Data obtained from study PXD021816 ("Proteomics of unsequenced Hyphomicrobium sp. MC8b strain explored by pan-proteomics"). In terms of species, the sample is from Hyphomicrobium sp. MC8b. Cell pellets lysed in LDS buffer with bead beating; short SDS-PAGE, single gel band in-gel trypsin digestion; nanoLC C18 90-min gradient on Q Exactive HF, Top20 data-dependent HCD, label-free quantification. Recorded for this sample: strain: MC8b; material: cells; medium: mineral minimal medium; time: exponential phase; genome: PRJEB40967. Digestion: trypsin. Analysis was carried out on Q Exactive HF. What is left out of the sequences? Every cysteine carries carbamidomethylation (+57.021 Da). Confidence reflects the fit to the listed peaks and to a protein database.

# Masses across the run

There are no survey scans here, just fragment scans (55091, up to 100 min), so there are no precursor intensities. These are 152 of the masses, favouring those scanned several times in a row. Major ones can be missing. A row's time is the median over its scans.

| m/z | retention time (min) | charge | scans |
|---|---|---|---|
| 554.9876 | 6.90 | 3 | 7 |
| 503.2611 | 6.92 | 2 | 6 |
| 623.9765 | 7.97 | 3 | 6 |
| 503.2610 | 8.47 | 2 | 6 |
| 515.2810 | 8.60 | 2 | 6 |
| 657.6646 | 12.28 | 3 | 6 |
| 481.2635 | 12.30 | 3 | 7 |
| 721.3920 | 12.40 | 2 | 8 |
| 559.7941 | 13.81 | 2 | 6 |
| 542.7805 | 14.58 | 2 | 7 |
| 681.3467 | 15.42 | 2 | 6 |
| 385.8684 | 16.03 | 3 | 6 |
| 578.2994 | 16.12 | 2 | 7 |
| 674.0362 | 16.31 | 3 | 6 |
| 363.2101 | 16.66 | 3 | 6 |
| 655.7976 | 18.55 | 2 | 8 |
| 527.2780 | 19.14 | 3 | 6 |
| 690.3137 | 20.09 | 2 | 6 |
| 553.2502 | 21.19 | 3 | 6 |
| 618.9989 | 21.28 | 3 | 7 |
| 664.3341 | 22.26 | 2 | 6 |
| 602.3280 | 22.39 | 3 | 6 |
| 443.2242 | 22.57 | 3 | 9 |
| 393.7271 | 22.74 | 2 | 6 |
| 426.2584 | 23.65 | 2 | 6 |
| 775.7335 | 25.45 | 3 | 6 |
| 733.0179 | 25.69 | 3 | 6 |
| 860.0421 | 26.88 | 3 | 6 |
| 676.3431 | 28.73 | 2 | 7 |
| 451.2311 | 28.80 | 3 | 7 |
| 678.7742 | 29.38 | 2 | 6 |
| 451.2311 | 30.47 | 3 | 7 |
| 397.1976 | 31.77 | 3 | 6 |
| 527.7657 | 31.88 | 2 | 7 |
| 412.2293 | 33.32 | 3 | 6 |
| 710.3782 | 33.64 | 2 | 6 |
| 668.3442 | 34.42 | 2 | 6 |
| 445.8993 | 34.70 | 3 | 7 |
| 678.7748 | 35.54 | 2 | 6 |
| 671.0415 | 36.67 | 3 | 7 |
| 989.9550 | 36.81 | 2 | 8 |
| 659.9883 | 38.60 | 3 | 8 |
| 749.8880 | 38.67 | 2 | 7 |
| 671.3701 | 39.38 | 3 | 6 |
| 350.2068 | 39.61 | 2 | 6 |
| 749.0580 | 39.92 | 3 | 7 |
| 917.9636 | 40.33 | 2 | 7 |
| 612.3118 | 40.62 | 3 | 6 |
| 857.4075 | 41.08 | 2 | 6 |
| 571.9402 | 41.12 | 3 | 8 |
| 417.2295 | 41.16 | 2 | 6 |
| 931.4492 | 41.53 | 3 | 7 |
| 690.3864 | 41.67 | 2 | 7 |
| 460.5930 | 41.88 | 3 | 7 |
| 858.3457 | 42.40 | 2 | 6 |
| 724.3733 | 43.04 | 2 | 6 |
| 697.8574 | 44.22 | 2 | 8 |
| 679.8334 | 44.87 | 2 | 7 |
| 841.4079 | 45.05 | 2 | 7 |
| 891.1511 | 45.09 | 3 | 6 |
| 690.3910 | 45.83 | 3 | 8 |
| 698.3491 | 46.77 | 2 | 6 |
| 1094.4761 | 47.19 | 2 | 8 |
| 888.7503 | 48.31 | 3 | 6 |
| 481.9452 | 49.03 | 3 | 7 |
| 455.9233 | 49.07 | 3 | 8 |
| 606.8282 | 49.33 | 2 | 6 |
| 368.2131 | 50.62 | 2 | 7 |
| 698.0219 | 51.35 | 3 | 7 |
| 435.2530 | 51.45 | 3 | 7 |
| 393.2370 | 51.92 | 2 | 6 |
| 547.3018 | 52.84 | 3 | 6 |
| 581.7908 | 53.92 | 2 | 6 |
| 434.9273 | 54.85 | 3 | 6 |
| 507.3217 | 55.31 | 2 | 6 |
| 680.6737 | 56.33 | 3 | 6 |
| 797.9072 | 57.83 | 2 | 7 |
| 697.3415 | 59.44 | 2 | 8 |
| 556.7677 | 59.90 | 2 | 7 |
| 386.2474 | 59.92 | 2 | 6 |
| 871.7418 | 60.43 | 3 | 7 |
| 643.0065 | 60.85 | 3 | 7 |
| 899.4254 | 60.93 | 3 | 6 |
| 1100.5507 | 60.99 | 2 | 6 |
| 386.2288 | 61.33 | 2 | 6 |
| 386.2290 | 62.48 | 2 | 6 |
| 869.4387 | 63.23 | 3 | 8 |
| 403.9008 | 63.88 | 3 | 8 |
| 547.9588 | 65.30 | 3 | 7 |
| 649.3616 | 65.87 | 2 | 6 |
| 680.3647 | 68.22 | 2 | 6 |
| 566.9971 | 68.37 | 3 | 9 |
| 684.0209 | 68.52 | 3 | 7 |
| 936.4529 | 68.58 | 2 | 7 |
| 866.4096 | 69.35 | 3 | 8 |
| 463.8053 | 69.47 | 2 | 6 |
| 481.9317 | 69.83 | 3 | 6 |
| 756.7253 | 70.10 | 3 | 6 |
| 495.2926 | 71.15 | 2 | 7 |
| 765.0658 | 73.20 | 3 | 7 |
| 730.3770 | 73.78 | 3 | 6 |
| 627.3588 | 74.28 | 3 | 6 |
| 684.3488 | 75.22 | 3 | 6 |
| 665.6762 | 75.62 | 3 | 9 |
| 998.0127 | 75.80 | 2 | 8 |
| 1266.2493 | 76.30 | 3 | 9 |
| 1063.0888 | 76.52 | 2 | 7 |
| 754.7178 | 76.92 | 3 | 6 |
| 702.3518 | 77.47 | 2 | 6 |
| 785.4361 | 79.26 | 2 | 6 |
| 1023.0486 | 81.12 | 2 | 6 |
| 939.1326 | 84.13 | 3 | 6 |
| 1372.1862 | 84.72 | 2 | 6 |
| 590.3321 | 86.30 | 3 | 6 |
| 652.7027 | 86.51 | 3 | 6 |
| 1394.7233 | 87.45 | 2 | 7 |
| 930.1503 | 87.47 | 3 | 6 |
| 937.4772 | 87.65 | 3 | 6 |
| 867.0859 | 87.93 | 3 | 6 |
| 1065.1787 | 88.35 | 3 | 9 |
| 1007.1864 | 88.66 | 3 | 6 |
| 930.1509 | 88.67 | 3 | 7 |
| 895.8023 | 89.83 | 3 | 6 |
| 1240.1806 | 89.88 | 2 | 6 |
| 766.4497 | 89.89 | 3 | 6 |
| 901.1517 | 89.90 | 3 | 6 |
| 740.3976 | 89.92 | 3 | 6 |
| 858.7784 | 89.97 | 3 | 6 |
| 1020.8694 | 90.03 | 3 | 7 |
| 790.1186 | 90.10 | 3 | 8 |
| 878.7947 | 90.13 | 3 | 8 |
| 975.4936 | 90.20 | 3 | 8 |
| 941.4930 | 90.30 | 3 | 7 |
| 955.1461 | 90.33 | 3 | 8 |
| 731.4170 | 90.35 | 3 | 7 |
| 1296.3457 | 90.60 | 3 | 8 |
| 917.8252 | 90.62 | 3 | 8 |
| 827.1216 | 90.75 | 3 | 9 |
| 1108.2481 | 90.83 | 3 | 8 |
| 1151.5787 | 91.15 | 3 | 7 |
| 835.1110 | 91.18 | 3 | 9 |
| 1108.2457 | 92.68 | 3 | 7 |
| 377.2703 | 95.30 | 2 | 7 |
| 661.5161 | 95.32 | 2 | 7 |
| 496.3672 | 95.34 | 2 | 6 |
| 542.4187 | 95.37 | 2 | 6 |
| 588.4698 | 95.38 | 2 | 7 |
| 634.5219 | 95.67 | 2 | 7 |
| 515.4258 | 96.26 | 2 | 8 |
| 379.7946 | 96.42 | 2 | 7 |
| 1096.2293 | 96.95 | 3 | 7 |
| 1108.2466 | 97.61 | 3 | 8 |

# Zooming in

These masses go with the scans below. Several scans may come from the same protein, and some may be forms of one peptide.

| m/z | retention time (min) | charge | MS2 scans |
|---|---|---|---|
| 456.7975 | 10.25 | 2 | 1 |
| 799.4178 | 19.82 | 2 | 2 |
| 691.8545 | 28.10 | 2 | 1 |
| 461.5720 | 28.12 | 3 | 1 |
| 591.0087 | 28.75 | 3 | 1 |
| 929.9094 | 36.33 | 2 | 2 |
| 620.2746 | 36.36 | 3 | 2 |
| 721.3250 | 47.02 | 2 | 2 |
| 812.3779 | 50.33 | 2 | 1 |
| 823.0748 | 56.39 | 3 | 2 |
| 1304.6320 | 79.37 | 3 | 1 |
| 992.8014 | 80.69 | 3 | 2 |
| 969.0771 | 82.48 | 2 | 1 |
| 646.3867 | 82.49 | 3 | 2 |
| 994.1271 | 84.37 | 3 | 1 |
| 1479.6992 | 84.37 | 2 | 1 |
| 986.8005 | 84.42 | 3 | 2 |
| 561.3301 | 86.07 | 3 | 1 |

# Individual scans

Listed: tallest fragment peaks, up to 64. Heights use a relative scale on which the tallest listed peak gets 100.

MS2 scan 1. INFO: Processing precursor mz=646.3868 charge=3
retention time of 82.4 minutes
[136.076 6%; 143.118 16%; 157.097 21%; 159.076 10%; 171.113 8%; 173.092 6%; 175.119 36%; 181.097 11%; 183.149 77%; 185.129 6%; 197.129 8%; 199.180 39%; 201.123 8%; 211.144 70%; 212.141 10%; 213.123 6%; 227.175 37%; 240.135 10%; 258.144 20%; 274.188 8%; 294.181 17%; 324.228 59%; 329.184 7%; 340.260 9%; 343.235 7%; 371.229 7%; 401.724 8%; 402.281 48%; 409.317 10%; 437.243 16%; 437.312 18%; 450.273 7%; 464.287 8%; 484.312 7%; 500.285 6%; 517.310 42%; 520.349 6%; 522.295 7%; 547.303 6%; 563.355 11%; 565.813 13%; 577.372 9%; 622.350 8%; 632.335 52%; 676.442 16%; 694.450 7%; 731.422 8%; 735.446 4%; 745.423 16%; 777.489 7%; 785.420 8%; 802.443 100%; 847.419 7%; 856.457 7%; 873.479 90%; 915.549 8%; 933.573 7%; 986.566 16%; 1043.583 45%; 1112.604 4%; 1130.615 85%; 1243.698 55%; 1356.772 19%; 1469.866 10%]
Proposed peptide: VGTPILILSGLAGIDDKVR
Match probability: 99%
Fragment matches: {"802.44": "y7", "873.48": "y8", "1130.62": "y11", "183.15": "internal PI-28", "211.14": "internal PI", "324.23": "internal PIL", "1243.70": "y12", "632.34": "y5", "402.28": "y3", "1043.58": "y10", "517.31": "y4", "199.18": "internal IL-28", "227.18": "internal IL", "175.12": "y1", "157.10": "b2", "258.14": "b3", "1356.77": "y13", "437.31": "internal PILI", "745.42": "y6", "143.12": "internal GL-28", "676.44": "b7-18", "437.24": "y8^2+", "986.57": "y9", "565.81": "y11^2+", "563.36": "b6-18", "240.14": "b3-18", "159.08": "internal GT", "1469.87": "y14", "340.26": "internal ILI", "171.11": "internal GL", "401.72": "y7^2+", "622.35": "y12^2+", "785.42": "y7-17", "201.12": "internal LS", "274.19": "y2", "694.45": "b7", "522.30": "y10^2+", "371.23": "internal ILSG", "450.27": "b5-18", "856.46": "y8-17", "329.18": "internal SGLA", "933.57": "b10-18", "500.29": "y4-17", "185.13": "internal LA", "1112.60": "y11-18", "735.45": "y14^2+"}

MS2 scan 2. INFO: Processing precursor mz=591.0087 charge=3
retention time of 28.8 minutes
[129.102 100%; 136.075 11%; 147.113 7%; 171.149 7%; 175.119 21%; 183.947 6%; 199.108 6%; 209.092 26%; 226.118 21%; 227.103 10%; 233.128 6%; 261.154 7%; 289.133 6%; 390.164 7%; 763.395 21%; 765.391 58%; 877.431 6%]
Proposed peptide: KKPELGIKNPYELNK
Match probability: 90%
Fragment matches: {"129.10": "b2^2+", "209.09": "internal PE-18", "763.40": "y6", "136.08": "Imm-Y", "227.10": "internal PE", "261.15": "y2", "147.11": "y1", "390.16": "internal PYE", "877.43": "y7", "199.11": "internal PE-28"}

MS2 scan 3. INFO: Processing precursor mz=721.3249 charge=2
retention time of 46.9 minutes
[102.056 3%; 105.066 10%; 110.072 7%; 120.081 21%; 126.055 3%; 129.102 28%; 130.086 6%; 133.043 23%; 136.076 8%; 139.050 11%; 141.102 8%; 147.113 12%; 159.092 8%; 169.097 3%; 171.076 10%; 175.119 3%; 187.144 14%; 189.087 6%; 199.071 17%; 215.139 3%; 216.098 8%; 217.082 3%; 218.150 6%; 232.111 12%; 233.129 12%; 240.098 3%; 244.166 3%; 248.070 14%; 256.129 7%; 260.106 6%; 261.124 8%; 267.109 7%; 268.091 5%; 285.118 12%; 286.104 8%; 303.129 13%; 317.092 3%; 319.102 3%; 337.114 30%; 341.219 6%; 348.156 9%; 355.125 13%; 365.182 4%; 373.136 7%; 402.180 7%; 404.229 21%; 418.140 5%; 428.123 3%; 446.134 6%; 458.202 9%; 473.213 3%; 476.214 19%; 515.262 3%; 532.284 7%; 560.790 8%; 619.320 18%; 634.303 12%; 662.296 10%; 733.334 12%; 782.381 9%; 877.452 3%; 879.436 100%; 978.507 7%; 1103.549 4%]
Proposed peptide: ESSCVPYSQWAK
Match probability: 99%
Fragment matches: {"879.44": "y7", "129.10": "y1-18", "133.04": "Imm-C(cam)", "404.23": "y3", "476.21": "internal PYSQ", "619.32": "y5", "199.07": "b2-18", "147.11": "y1", "733.33": "internal PYSQWA", "662.30": "internal PYSQW", "348.16": "internal PYS", "782.38": "y6", "286.10": "b3-18", "136.08": "Imm-Y", "159.09": "Imm-W", "978.51": "y8", "532.28": "y4", "402.18": "internal SQW", "130.09": "y1-17", "446.13": "b4-18", "189.09": "a2", "218.15": "y2", "515.26": "y4-17", "217.08": "b2", "102.06": "a1", "473.21": "internal SQWA"}

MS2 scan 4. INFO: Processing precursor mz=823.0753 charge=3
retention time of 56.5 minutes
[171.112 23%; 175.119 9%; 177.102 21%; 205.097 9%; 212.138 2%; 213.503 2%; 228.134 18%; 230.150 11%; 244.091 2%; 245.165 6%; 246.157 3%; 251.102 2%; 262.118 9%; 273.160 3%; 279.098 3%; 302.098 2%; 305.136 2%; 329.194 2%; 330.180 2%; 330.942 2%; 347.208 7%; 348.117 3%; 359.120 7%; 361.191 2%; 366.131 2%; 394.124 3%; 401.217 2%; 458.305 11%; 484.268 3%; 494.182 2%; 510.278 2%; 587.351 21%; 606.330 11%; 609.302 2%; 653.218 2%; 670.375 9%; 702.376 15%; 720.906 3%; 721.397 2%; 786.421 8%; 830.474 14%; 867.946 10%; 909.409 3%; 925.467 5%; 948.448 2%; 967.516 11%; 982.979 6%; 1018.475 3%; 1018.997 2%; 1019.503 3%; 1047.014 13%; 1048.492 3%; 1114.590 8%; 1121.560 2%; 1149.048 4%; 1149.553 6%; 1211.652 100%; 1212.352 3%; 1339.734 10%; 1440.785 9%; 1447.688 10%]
Proposed peptide: GLGFGADDYMTKPFHKDELVAR
Match probability: 99%
Fragment matches: {"1211.65": "y10", "171.11": "b2", "587.35": "y5", "177.10": "internal GF-28", "228.13": "b3", "702.38": "y6", "830.47": "y7", "1047.01": "y18^2+", "606.33": "y10^2+", "230.15": "internal TK", "967.52": "y8", "458.31": "y4", "867.95": "y14^2+", "1339.73": "y11", "1440.79": "y12", "205.10": "internal GF", "262.12": "internal GFG", "175.12": "y1", "670.38": "y11^2+", "1114.59": "y9", "786.42": "y13^2+", "359.12": "internal GADD", "1149.55": "y20^2+ 13C", "982.98": "y16^2+", "925.47": "y15^2+", "1149.05": "y20^2+", "279.10": "internal DY", "720.91": "y12^2+", "484.27": "y8^2+", "246.16": "y2", "394.12": "internal DDY", "251.10": "internal DY-28", "212.14": "internal TK-18", "510.28": "internal KPFH", "244.09": "internal GAD", "361.19": "internal MTK", "302.10": "internal ADD"}

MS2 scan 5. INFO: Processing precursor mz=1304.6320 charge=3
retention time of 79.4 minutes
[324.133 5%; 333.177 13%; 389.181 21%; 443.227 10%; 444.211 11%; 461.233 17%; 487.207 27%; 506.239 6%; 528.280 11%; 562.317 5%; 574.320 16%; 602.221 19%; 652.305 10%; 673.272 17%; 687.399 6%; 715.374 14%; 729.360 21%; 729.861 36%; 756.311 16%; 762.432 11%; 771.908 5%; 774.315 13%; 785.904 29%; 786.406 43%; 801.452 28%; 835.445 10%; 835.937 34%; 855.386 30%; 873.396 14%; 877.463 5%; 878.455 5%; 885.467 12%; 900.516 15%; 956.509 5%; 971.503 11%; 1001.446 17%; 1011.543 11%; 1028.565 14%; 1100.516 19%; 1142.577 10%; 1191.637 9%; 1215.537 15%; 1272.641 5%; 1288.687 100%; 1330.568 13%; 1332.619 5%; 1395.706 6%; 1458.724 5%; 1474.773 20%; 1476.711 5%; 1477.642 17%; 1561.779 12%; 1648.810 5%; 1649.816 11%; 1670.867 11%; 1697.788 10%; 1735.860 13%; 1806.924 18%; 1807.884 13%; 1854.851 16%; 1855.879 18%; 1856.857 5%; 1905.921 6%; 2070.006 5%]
Proposed peptide: YWHDATVQVDDFKNEGVVASSSWPYQVNLLQADK via the M+2 peak
Match probability: 95%
Fragment matches: {"1288.69": "y11", "855.39": "b7-18", "801.45": "y7", "487.21": "b3", "389.18": "internal PYQ", "1474.77": "y12", "1100.52": "b9", "1806.92": "y16", "461.23": "y4", "673.27": "b5", "1001.45": "b8", "1477.64": "b12", "574.32": "y5", "756.31": "b6-18", "900.52": "y8", "1215.54": "b10", "873.40": "b7", "715.37": "internal PYQVNL", "1028.57": "y9", "774.32": "b6", "333.18": "y3", "1330.57": "b11", "1735.86": "y15", "1561.78": "y13", "444.21": "y4-17", "1011.54": "y9-17", "1649.82": "y14 13C", "443.23": "y4-18", "1191.64": "y10", "687.40": "y6", "1648.81": "y14", "324.13": "internal HDA"}

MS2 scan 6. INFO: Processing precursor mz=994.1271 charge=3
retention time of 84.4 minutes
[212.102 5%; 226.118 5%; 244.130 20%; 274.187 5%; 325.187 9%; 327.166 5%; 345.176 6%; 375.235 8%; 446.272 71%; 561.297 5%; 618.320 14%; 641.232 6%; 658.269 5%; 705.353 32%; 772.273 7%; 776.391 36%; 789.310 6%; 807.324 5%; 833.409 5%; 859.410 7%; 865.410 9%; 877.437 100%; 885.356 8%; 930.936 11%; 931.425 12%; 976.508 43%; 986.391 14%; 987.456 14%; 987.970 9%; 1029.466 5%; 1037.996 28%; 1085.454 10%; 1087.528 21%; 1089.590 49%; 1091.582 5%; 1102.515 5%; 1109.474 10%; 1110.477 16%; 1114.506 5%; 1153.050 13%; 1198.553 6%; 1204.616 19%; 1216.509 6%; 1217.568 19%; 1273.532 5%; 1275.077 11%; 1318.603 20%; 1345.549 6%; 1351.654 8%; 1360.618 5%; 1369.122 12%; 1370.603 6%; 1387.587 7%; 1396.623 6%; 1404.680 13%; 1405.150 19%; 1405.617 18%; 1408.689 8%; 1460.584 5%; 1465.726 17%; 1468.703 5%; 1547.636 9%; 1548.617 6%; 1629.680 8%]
Proposed peptide: none found

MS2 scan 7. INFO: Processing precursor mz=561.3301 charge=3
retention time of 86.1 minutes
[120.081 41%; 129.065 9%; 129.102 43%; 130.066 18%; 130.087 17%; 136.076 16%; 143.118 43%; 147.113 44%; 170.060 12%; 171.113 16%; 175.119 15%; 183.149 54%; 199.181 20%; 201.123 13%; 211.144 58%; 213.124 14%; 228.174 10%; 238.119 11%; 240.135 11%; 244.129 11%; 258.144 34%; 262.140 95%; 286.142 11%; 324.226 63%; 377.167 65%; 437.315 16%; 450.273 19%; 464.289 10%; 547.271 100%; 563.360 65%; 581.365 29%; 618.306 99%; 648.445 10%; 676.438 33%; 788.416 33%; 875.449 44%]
Against scan 1, the neutral mass is about 255.17 Da lighter. Recurring here: scan 1's b3. Moved by the same mass: scan 1's y3 to 147.11 (y1 here), y4 to 262.14 (y2 here), y5 to 377.17 (y3 here), y7 to 547.27 (y5 here), y8 to 618.31 (y6 here).
Proposed peptide: VGTPILILSGLAGIDDK
Match probability: 99%
Fragment matches: {"547.27": "y5", "618.31": "y6", "262.14": "y2", "377.17": "y3", "563.36": "b6-18", "324.23": "internal PIL", "211.14": "internal PI", "183.15": "internal PI-28", "875.45": "y9", "147.11": "y1", "143.12": "internal GL-28", "129.10": "a2", "258.14": "b3", "788.42": "y8", "676.44": "b7-18", "581.37": "b6", "450.27": "b5-18", "130.09": "y1-17", "437.32": "internal PILI", "171.11": "internal GL", "201.12": "internal LS", "244.13": "y2-18", "286.14": "internal GID", "240.14": "b3-18", "129.07": "internal AG"}

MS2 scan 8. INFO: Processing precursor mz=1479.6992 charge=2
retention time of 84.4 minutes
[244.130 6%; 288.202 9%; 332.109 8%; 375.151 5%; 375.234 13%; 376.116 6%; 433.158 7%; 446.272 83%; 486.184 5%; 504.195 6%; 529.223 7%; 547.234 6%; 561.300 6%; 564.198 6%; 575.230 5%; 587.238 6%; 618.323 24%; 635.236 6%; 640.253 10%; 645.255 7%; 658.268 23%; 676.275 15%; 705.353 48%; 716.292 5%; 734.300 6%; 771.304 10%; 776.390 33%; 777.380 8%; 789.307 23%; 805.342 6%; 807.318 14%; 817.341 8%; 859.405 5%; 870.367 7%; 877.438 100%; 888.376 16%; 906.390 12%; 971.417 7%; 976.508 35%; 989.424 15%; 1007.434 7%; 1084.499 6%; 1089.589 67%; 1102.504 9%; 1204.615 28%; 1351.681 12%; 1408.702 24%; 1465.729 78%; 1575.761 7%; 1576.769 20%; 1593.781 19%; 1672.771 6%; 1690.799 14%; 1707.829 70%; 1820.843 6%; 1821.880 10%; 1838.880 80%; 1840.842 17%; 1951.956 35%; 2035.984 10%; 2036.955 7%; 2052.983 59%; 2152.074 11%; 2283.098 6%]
Proposed peptide: TAATSDEMVTLMNQGGFDLVTASGDASLR
Match probability: 99%
Fragment matches: {"877.44": "y9", "446.27": "y4", "1838.88": "y18", "1465.73": "y15", "1707.83": "y17", "1089.59": "y11", "2052.98": "y20", "705.35": "y7", "976.51": "y10", "1951.96": "y19", "776.39": "y8", "1204.62": "y12", "1408.70": "y14", "618.32": "y6", "789.31": "b8-18", "658.27": "b7-18", "1576.77": "y16-17", "1593.78": "y16", "888.38": "b9-18", "989.42": "b10-18", "676.28": "b7", "1690.80": "y17-17", "807.32": "b8", "375.23": "y3", "906.39": "b9", "1351.68": "y13", "2152.07": "y21", "2035.98": "y20-17", "1102.50": "b11-18", "288.20": "y2", "332.11": "internal SDE", "1575.76": "y16-18", "529.22": "b6-18", "433.16": "internal TSDE", "1007.43": "b10", "376.12": "internal DEM", "2283.10": "y22", "547.23": "b6", "1820.84": "y18-18", "561.30": "y5", "244.13": "b3", "375.15": "internal ATSD"}

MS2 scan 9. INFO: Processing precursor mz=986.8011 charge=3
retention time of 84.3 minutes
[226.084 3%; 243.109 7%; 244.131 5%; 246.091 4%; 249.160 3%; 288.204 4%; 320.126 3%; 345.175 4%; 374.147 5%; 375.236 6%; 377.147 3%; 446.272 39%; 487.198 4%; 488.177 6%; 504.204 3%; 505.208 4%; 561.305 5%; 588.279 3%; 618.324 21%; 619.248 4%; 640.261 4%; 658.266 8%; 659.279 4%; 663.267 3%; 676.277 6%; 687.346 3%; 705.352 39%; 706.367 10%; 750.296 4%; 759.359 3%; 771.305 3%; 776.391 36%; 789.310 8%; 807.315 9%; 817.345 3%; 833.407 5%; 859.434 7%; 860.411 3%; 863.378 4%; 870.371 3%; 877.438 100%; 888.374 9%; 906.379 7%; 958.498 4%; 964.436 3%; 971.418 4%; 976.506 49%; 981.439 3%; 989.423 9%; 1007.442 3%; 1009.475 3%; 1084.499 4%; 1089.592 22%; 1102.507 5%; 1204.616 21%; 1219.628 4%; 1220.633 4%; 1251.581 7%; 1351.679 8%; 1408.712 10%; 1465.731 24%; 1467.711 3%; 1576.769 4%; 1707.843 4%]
Same neutral mass as scan 8, at another charge and at about the same time. The peaks in common include scan 8's y9, y10, y11, y12, y13, y14, y15 and y17.
Proposed peptide: TAATSDEMVTLMNQGGFDLVTASGDASLR
Match probability: 99%
Fragment matches: {"877.44": "y9", "976.51": "y10", "705.35": "y7", "446.27": "y4", "776.39": "y8", "1465.73": "y15", "1089.59": "y11", "1204.62": "y12", "618.32": "y6", "1408.71": "y14", "807.32": "b8", "989.42": "b10-18", "888.37": "b9-18", "1351.68": "y13", "658.27": "b7-18", "789.31": "b8-18", "243.11": "internal NQ", "859.43": "y9-18", "906.38": "b9", "1251.58": "b12", "676.28": "b7", "375.24": "y3", "1102.51": "b11-18", "244.13": "b3", "374.15": "internal MNQ", "561.31": "y5", "1707.84": "y17", "246.09": "internal MN", "288.20": "y2", "958.50": "y10-18", "1576.77": "y16-17", "345.18": "b4", "687.35": "y7-18", "320.13": "internal GFD", "377.15": "internal GGFD", "860.41": "y9-17", "1007.44": "b10", "759.36": "y8-17"}

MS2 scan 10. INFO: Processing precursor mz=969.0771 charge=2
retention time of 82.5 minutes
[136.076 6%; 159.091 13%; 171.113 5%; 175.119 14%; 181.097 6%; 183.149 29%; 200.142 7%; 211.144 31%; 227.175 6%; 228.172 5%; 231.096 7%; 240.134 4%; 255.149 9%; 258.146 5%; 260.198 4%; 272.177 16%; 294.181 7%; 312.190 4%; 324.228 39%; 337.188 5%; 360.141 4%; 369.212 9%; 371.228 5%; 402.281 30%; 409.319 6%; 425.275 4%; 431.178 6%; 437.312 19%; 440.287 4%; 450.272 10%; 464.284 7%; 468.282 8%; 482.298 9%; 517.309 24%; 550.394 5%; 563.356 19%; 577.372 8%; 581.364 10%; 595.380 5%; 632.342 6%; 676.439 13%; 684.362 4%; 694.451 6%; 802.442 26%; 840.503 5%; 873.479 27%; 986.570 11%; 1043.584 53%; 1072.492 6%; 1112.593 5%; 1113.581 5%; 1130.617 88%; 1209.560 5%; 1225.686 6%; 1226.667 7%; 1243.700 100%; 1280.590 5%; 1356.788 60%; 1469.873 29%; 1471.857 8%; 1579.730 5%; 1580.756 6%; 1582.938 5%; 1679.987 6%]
Same neutral mass as scan 1, in a different charge state and at about the same time. Shared peaks include that scan's y7, y8, y9, y10, y11, y12, y13 and y14.
Proposed peptide: VGTPILILSGLAGIDDKVR
Match probability: 99%
Fragment matches: {"1243.70": "y12", "1130.62": "y11", "1356.79": "y13", "1043.58": "y10", "324.23": "internal PIL", "211.14": "internal PI", "402.28": "y3", "183.15": "internal PI-28", "1469.87": "y14", "873.48": "y8", "802.44": "y7", "517.31": "y4", "437.31": "internal PILI", "563.36": "b6-18", "175.12": "y1", "676.44": "b7-18", "986.57": "y9", "581.36": "b6", "450.27": "b5-18", "369.21": "internal GTPI", "468.28": "b5", "1226.67": "y12-17", "294.18": "internal TPI-18", "227.18": "internal IL", "1225.69": "y12-18", "632.34": "y5", "694.45": "b7", "1679.99": "y16", "840.50": "y16^2+", "1582.94": "y15", "550.39": "internal PILIL", "371.23": "internal ILSG", "1112.59": "y11-18", "258.15": "b3", "1113.58": "y11-17", "228.17": "internal KV", "337.19": "b4-18", "171.11": "internal GL", "312.19": "internal TPI", "240.13": "b3-18", "425.28": "internal TPIL", "440.29": "a5"}

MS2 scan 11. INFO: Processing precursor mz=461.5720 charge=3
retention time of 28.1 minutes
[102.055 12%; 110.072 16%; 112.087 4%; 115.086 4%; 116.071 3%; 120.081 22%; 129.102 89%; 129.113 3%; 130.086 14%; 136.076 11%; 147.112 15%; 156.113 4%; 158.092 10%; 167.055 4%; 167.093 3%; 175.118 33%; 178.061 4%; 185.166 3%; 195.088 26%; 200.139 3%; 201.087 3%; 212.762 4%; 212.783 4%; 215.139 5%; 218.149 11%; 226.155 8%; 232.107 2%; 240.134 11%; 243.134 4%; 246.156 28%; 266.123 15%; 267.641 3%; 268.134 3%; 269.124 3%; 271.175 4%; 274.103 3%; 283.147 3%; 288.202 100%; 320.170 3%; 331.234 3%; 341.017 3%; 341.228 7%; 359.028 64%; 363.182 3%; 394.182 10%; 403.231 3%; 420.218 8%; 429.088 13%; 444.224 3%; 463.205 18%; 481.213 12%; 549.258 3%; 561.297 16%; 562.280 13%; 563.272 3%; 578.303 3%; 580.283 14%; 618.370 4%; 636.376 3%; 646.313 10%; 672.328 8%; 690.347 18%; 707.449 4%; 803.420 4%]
Proposed peptide: GHAQSVIETGDLR
Match probability: 99%
Fragment matches: {"288.20": "y2", "175.12": "y1", "195.09": "b2", "463.21": "b5-18", "690.35": "y6", "110.07": "Imm-H", "561.30": "y5", "266.12": "b3", "580.28": "b6", "481.21": "b5", "102.06": "Imm-E", "394.18": "b4", "158.09": "y1-17", "672.33": "y6-18", "215.14": "internal IE-28", "112.09": "Imm-R-17", "271.18": "y2-17", "243.13": "internal IE", "803.42": "y7", "167.09": "a2", "129.11": "Imm-R", "274.10": "internal TGD", "403.23": "y3", "232.11": "b5-18^2+"}

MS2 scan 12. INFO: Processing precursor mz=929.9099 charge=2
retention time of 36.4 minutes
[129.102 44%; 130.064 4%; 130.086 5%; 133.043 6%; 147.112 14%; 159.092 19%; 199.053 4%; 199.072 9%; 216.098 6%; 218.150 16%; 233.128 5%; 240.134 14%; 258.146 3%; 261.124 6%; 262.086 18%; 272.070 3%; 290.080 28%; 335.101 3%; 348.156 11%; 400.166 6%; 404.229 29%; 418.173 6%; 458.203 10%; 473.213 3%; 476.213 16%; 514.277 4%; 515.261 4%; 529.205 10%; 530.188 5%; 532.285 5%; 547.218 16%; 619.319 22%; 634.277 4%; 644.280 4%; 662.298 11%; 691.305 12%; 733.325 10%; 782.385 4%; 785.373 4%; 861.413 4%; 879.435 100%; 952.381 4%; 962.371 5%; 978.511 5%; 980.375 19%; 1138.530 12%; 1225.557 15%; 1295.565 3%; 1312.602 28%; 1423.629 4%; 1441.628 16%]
Compared with scan 3, this peptide measures about 417.17 Da heavier. Recurring here: that scan's y1, y2, y3, y4, y5, y6, y7 and y8.
Proposed peptide: CEKESSCVPYSQWAK
Match probability: 99%
Fragment matches: {"879.44": "y7", "129.10": "y1-18", "404.23": "y3", "1312.60": "y11", "290.08": "b2", "619.32": "y5", "159.09": "Imm-W", "980.38": "b8", "262.09": "a2", "1441.63": "y12", "218.15": "y2", "476.21": "internal PYSQ", "547.22": "b4", "1225.56": "y10", "147.11": "y1", "240.13": "internal EK-18", "1138.53": "y9", "348.16": "internal PYS", "733.33": "internal PYSQWA", "529.21": "b4-18", "261.12": "internal PY", "418.17": "b3", "133.04": "a1", "216.10": "internal SQ", "400.17": "b3-18", "530.19": "b4-17", "130.09": "y1-17", "532.29": "y4", "978.51": "y8", "962.37": "b8-18", "233.13": "internal PY-28", "861.41": "y7-18", "1423.63": "y12-18", "782.39": "y6", "514.28": "y4-18", "515.26": "y4-17", "785.37": "y13^2+", "952.38": "a8", "1295.57": "y11-17", "473.21": "internal SQWA", "335.10": "internal SSC", "258.15": "internal EK", "272.07": "b2-18"}

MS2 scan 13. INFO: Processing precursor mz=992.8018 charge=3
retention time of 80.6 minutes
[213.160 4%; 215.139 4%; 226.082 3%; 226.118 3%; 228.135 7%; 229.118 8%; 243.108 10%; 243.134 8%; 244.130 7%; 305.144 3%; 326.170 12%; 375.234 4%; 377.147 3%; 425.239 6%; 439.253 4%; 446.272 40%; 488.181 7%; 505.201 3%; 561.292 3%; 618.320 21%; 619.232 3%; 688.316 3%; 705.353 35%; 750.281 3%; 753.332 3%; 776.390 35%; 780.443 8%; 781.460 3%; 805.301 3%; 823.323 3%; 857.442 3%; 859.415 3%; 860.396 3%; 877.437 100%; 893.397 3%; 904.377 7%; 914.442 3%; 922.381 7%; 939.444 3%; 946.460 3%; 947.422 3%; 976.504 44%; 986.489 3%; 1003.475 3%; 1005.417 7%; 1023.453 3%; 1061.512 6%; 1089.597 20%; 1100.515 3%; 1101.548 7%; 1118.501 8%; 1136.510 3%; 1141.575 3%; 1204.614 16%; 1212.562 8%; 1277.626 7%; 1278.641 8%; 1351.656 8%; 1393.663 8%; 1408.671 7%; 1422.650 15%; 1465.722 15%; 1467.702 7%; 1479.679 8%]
Proposed peptide: TAATSDEM[Oxidation]VTLMNQGGFDLVTASGDASLR via the M+2 peak
Match probability: 98%
Fragment matches: {"877.44": "y9", "976.50": "y10", "446.27": "y4", "776.39": "y8", "705.35": "y7", "618.32": "y6", "1089.60": "y11", "1204.61": "y12", "1465.72": "y15", "243.11": "internal NQ", "1118.50": "b11-18", "229.12": "internal DL", "1005.42": "b10-18", "904.38": "b9-18", "244.13": "b3", "922.38": "b9", "215.14": "internal TL", "375.23": "y3", "213.16": "internal LV", "377.15": "internal GGFD", "561.29": "y5", "1136.51": "b11", "226.12": "b3-18", "823.32": "b8", "805.30": "b8-18"}

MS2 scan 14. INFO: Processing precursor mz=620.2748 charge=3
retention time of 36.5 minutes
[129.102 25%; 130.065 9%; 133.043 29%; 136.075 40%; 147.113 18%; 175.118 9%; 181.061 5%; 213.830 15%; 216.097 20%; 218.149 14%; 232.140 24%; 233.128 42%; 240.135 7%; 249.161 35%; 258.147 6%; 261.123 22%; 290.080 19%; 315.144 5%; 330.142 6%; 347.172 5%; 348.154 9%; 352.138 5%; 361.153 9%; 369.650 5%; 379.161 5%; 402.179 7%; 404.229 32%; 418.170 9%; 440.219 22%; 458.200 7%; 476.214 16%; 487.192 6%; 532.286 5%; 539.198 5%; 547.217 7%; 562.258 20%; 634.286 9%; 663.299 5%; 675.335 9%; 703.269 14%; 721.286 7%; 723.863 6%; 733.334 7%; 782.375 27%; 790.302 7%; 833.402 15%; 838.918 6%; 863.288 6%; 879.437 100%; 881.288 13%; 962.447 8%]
The same neutral mass as scan 12, at another charge and at about the same time. Shared peaks include that scan's b3, b4, y1, y2, y3, y4, y6 and y7.
Proposed peptide: CEKESSCVPYSQWAK
Match probability: 99%
Fragment matches: {"879.44": "y7", "233.13": "internal PY-28", "136.08": "Imm-Y", "404.23": "y3", "133.04": "a1", "782.38": "y6", "129.10": "y1-18", "261.12": "internal PY", "440.22": "y7^2+", "216.10": "internal SQ", "290.08": "b2", "147.11": "y1", "476.21": "internal PYSQ", "218.15": "y2", "703.27": "b6-18", "348.15": "internal PYS", "361.15": "internal YSQ-18", "418.17": "b3", "547.22": "b4", "733.33": "internal PYSQWA", "721.29": "b6", "402.18": "internal SQW", "863.29": "b7-18", "330.14": "internal PYS-18", "315.14": "internal QW", "379.16": "internal YSQ", "532.29": "y4", "352.14": "b6-18^2+"}

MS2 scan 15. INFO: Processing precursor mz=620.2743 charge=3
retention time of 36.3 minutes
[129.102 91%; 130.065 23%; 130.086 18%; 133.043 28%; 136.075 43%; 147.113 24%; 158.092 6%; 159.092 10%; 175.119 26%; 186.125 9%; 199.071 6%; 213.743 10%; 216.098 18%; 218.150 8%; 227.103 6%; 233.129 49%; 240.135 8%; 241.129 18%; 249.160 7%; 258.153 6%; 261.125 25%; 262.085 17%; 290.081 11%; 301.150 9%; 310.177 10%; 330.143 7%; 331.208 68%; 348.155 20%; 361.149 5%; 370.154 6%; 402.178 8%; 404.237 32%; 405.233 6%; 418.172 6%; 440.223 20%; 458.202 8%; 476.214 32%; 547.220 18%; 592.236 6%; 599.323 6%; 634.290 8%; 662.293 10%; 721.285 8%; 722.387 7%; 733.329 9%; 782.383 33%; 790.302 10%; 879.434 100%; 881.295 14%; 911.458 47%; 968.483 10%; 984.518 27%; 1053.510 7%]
Same precursor as scan 14 and at about the same time. Recurring here: that scan's b4, b6, y1, y2, y3, y6, y7 and y7^2+.
Proposed peptide: CEKESSCVPYSQWAK
Match probability: 99%
Fragment matches: {"879.43": "y7", "129.10": "y1-18", "136.08": "Imm-Y", "782.38": "y6", "404.24": "y3", "476.21": "internal PYSQ", "133.04": "a1", "147.11": "y1", "348.16": "internal PYS", "440.22": "y7^2+", "130.09": "y1-17", "547.22": "b4", "262.09": "a2", "290.08": "b2", "662.29": "internal PYSQW", "159.09": "Imm-W", "733.33": "internal PYSQWA", "721.29": "b6", "218.15": "y2", "402.18": "internal SQW", "330.14": "internal PYS-18", "418.17": "b3", "361.15": "b6^2+"}

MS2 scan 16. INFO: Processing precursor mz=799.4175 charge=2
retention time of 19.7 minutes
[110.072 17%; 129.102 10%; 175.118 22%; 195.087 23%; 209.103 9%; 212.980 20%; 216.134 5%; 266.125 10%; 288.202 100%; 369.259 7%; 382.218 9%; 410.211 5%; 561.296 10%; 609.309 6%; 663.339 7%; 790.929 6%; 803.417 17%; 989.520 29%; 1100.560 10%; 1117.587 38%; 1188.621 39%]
Against scan 11, the neutral mass is about 215.13 Da heavier. Shared peaks include that scan's y1, y2, y5 and y7. Shifted by that mass: scan 11's b2 to 410.21 (b4 here), b4 to 609.31 (b6 here).
Proposed peptide: SKGHAQSVIETGDLR
Match probability: 99%
Fragment matches: {"288.20": "y2", "1188.62": "y11", "1117.59": "y10", "989.52": "y9", "195.09": "internal GH", "175.12": "y1", "803.42": "y7", "110.07": "Imm-H", "266.13": "internal GHA", "1100.56": "y10-17", "561.30": "y5", "382.22": "a4", "209.10": "internal HA", "663.34": "y12^2+", "609.31": "b6", "410.21": "b4", "216.13": "b2"}

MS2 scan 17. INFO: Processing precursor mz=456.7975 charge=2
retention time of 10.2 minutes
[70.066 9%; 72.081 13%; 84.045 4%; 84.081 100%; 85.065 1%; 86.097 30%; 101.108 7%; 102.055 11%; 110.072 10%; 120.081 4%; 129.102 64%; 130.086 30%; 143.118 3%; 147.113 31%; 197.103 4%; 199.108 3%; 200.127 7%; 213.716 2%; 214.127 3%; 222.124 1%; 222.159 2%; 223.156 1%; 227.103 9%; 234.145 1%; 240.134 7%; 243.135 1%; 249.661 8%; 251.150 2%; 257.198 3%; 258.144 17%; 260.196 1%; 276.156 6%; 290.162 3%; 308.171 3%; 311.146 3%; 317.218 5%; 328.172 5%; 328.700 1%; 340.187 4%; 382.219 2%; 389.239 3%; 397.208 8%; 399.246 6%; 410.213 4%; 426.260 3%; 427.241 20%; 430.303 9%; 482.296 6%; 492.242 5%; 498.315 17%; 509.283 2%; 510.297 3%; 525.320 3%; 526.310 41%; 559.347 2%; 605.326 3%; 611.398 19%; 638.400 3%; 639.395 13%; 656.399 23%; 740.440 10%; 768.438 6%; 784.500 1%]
Proposed peptide: KKPELGIK
Match probability: 99%
Fragment matches: {"84.08": "Imm-K-17", "129.10": "y1-18", "147.11": "y1", "86.10": "Imm-L/I", "130.09": "y1-17", "656.40": "y6", "102.06": "Imm-E", "70.07": "Imm-P", "430.30": "y4", "397.21": "internal PELG", "101.11": "a1", "317.22": "y3", "340.19": "internal PEL", "84.05": "Imm-E-18", "257.20": "b2", "559.35": "y5", "328.70": "y6^2+", "260.20": "y2", "784.50": "y7"}
Apparently also in the isolation window: GRNVVIEK, 2+, precursor 457.77. Ions: y2 276.16, b3 328.17, y3 389.24, b4 427.24, b5 526.31, b6 639.40, b7 768.44

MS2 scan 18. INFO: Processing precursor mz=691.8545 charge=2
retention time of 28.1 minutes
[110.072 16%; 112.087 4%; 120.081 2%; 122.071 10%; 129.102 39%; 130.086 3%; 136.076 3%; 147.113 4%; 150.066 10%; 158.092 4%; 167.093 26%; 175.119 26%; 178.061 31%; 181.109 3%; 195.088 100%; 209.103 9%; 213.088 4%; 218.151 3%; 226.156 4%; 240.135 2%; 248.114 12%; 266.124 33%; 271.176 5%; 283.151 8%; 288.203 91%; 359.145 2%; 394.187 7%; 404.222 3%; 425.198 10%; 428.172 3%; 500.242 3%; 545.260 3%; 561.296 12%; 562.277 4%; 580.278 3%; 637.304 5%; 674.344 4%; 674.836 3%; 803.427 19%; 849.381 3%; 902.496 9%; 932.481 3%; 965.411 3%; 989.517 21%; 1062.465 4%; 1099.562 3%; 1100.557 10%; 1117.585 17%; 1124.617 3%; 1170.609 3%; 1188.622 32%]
Same neutral mass as scan 11, in a different charge state and at about the same time. Recurring here: scan 11's b2, b3, b4, b6, y1, y2, y5 and y7.
Proposed peptide: GHAQSVIETGDLR
Match probability: 99%
Fragment matches: {"195.09": "b2", "288.20": "y2", "266.12": "b3", "1188.62": "y11", "175.12": "y1", "167.09": "a2", "989.52": "y9", "803.43": "y7", "1117.59": "y10", "110.07": "Imm-H", "248.11": "b3-18", "561.30": "y5", "1100.56": "y10-17", "209.10": "internal HA", "902.50": "y8", "394.19": "b4", "271.18": "y2-17", "158.09": "y1-17", "562.28": "b6-18", "112.09": "Imm-R-17", "181.11": "internal HA-28", "580.28": "b6", "1170.61": "y11-18", "1099.56": "y10-18"}

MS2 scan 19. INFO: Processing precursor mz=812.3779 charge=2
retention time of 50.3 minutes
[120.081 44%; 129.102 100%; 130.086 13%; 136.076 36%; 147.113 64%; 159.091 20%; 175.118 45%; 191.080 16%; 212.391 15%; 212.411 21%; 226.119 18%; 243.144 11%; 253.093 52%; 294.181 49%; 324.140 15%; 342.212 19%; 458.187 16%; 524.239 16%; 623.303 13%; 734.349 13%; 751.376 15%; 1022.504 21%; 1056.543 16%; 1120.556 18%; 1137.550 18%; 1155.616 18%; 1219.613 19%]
Proposed peptide: YWHDATVQVDDFK
Match probability: 95%
Fragment matches: {"129.10": "y1-18", "147.11": "y1", "253.09": "internal HD", "294.18": "y2", "120.08": "Imm-F", "136.08": "Imm-Y", "1022.50": "y9", "159.09": "Imm-W", "1137.55": "y10", "458.19": "internal QVDD", "524.24": "y4", "751.38": "y6", "130.09": "y1-17", "734.35": "y6-17", "623.30": "y5"}

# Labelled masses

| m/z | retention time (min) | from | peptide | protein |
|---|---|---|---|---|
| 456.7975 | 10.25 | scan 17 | KKPELGIK | Putative spermidine/putrescine transport system substrate-binding protein (A0A1I7NL44) |
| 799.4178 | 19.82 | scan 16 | SKGHAQSVIETGDLR | Cell cycle response regulator CtrA (A0A1I7MYV6) |
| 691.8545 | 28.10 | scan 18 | GHAQSVIETGDLR | Cell cycle response regulator CtrA (A0A1I7MYV6) |
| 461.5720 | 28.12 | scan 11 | GHAQSVIETGDLR | Cell cycle response regulator CtrA (A0A1I7MYV6) |
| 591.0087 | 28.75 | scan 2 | KKPELGIKNPYELNK | Putative spermidine/putrescine transport system substrate-binding protein (A0A1I7NL44) |
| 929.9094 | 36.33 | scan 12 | CEKESSCVPYSQWAK | Putative spermidine/putrescine transport system substrate-binding protein (A0A1I7NL44) |
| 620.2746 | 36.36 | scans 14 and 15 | CEKESSCVPYSQWAK | Putative spermidine/putrescine transport system substrate-binding protein (A0A1I7NL44) |
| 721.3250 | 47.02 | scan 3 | ESSCVPYSQWAK | Putative spermidine/putrescine transport system substrate-binding protein (A0A1I7NL44) |
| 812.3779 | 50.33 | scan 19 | YWHDATVQVDDFK | Putative spermidine/putrescine transport system substrate-binding protein (A0A1I7NL44) |
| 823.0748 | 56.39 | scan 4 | GLGFGADDYMTKPFHKDELVAR | Cell cycle response regulator CtrA (A0A1I7MYV6) |
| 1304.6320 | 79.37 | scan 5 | YWHDATVQVDDFKNEGVVASSSWPYQVNLLQADK via the M+2 peak | Putative spermidine/putrescine transport system substrate-binding protein (A0A1I7NL44) |
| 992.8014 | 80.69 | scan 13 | TAATSDEM[Oxidation]VTLMNQGGFDLVTASGDASLR via the M+2 peak | Putative spermidine/putrescine transport system substrate-binding protein (A0A1I7NL44) |
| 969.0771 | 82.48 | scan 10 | VGTPILILSGLAGIDDKVR | Cell cycle response regulator CtrA (A0A1I7MYV6) |
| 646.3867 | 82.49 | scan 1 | VGTPILILSGLAGIDDKVR | Cell cycle response regulator CtrA (A0A1I7MYV6) |
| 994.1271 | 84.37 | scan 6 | unknown | - |
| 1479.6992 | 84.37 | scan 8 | TAATSDEMVTLMNQGGFDLVTASGDASLR | Putative spermidine/putrescine transport system substrate-binding protein (A0A1I7NL44) |
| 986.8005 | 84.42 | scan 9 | TAATSDEMVTLMNQGGFDLVTASGDASLR | Putative spermidine/putrescine transport system substrate-binding protein (A0A1I7NL44) |
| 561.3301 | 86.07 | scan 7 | VGTPILILSGLAGIDDK | Cell cycle response regulator CtrA (A0A1I7MYV6) |

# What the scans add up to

- Scans 1, 4, 7, 10, 11, 16 and 18: 5 peptides of Cell cycle response regulator CtrA (SAMN04488557_0803, A0A1I7MYV6, Hyphomicrobium facile). These scans cover residues 71-111 and 119-133 of its 232 residues.
- Scans 2, 3, 5, 8, 9, 12, 13, 14, 15, 17 and 19: 7 peptides of Putative spermidine/putrescine transport system substrate-binding protein (SAMN04488557_2572, A0A1I7NL44, Hyphomicrobium facile). These scans cover residues 73-101, 202-216, 236-269 and 362-376 of its 384 residues.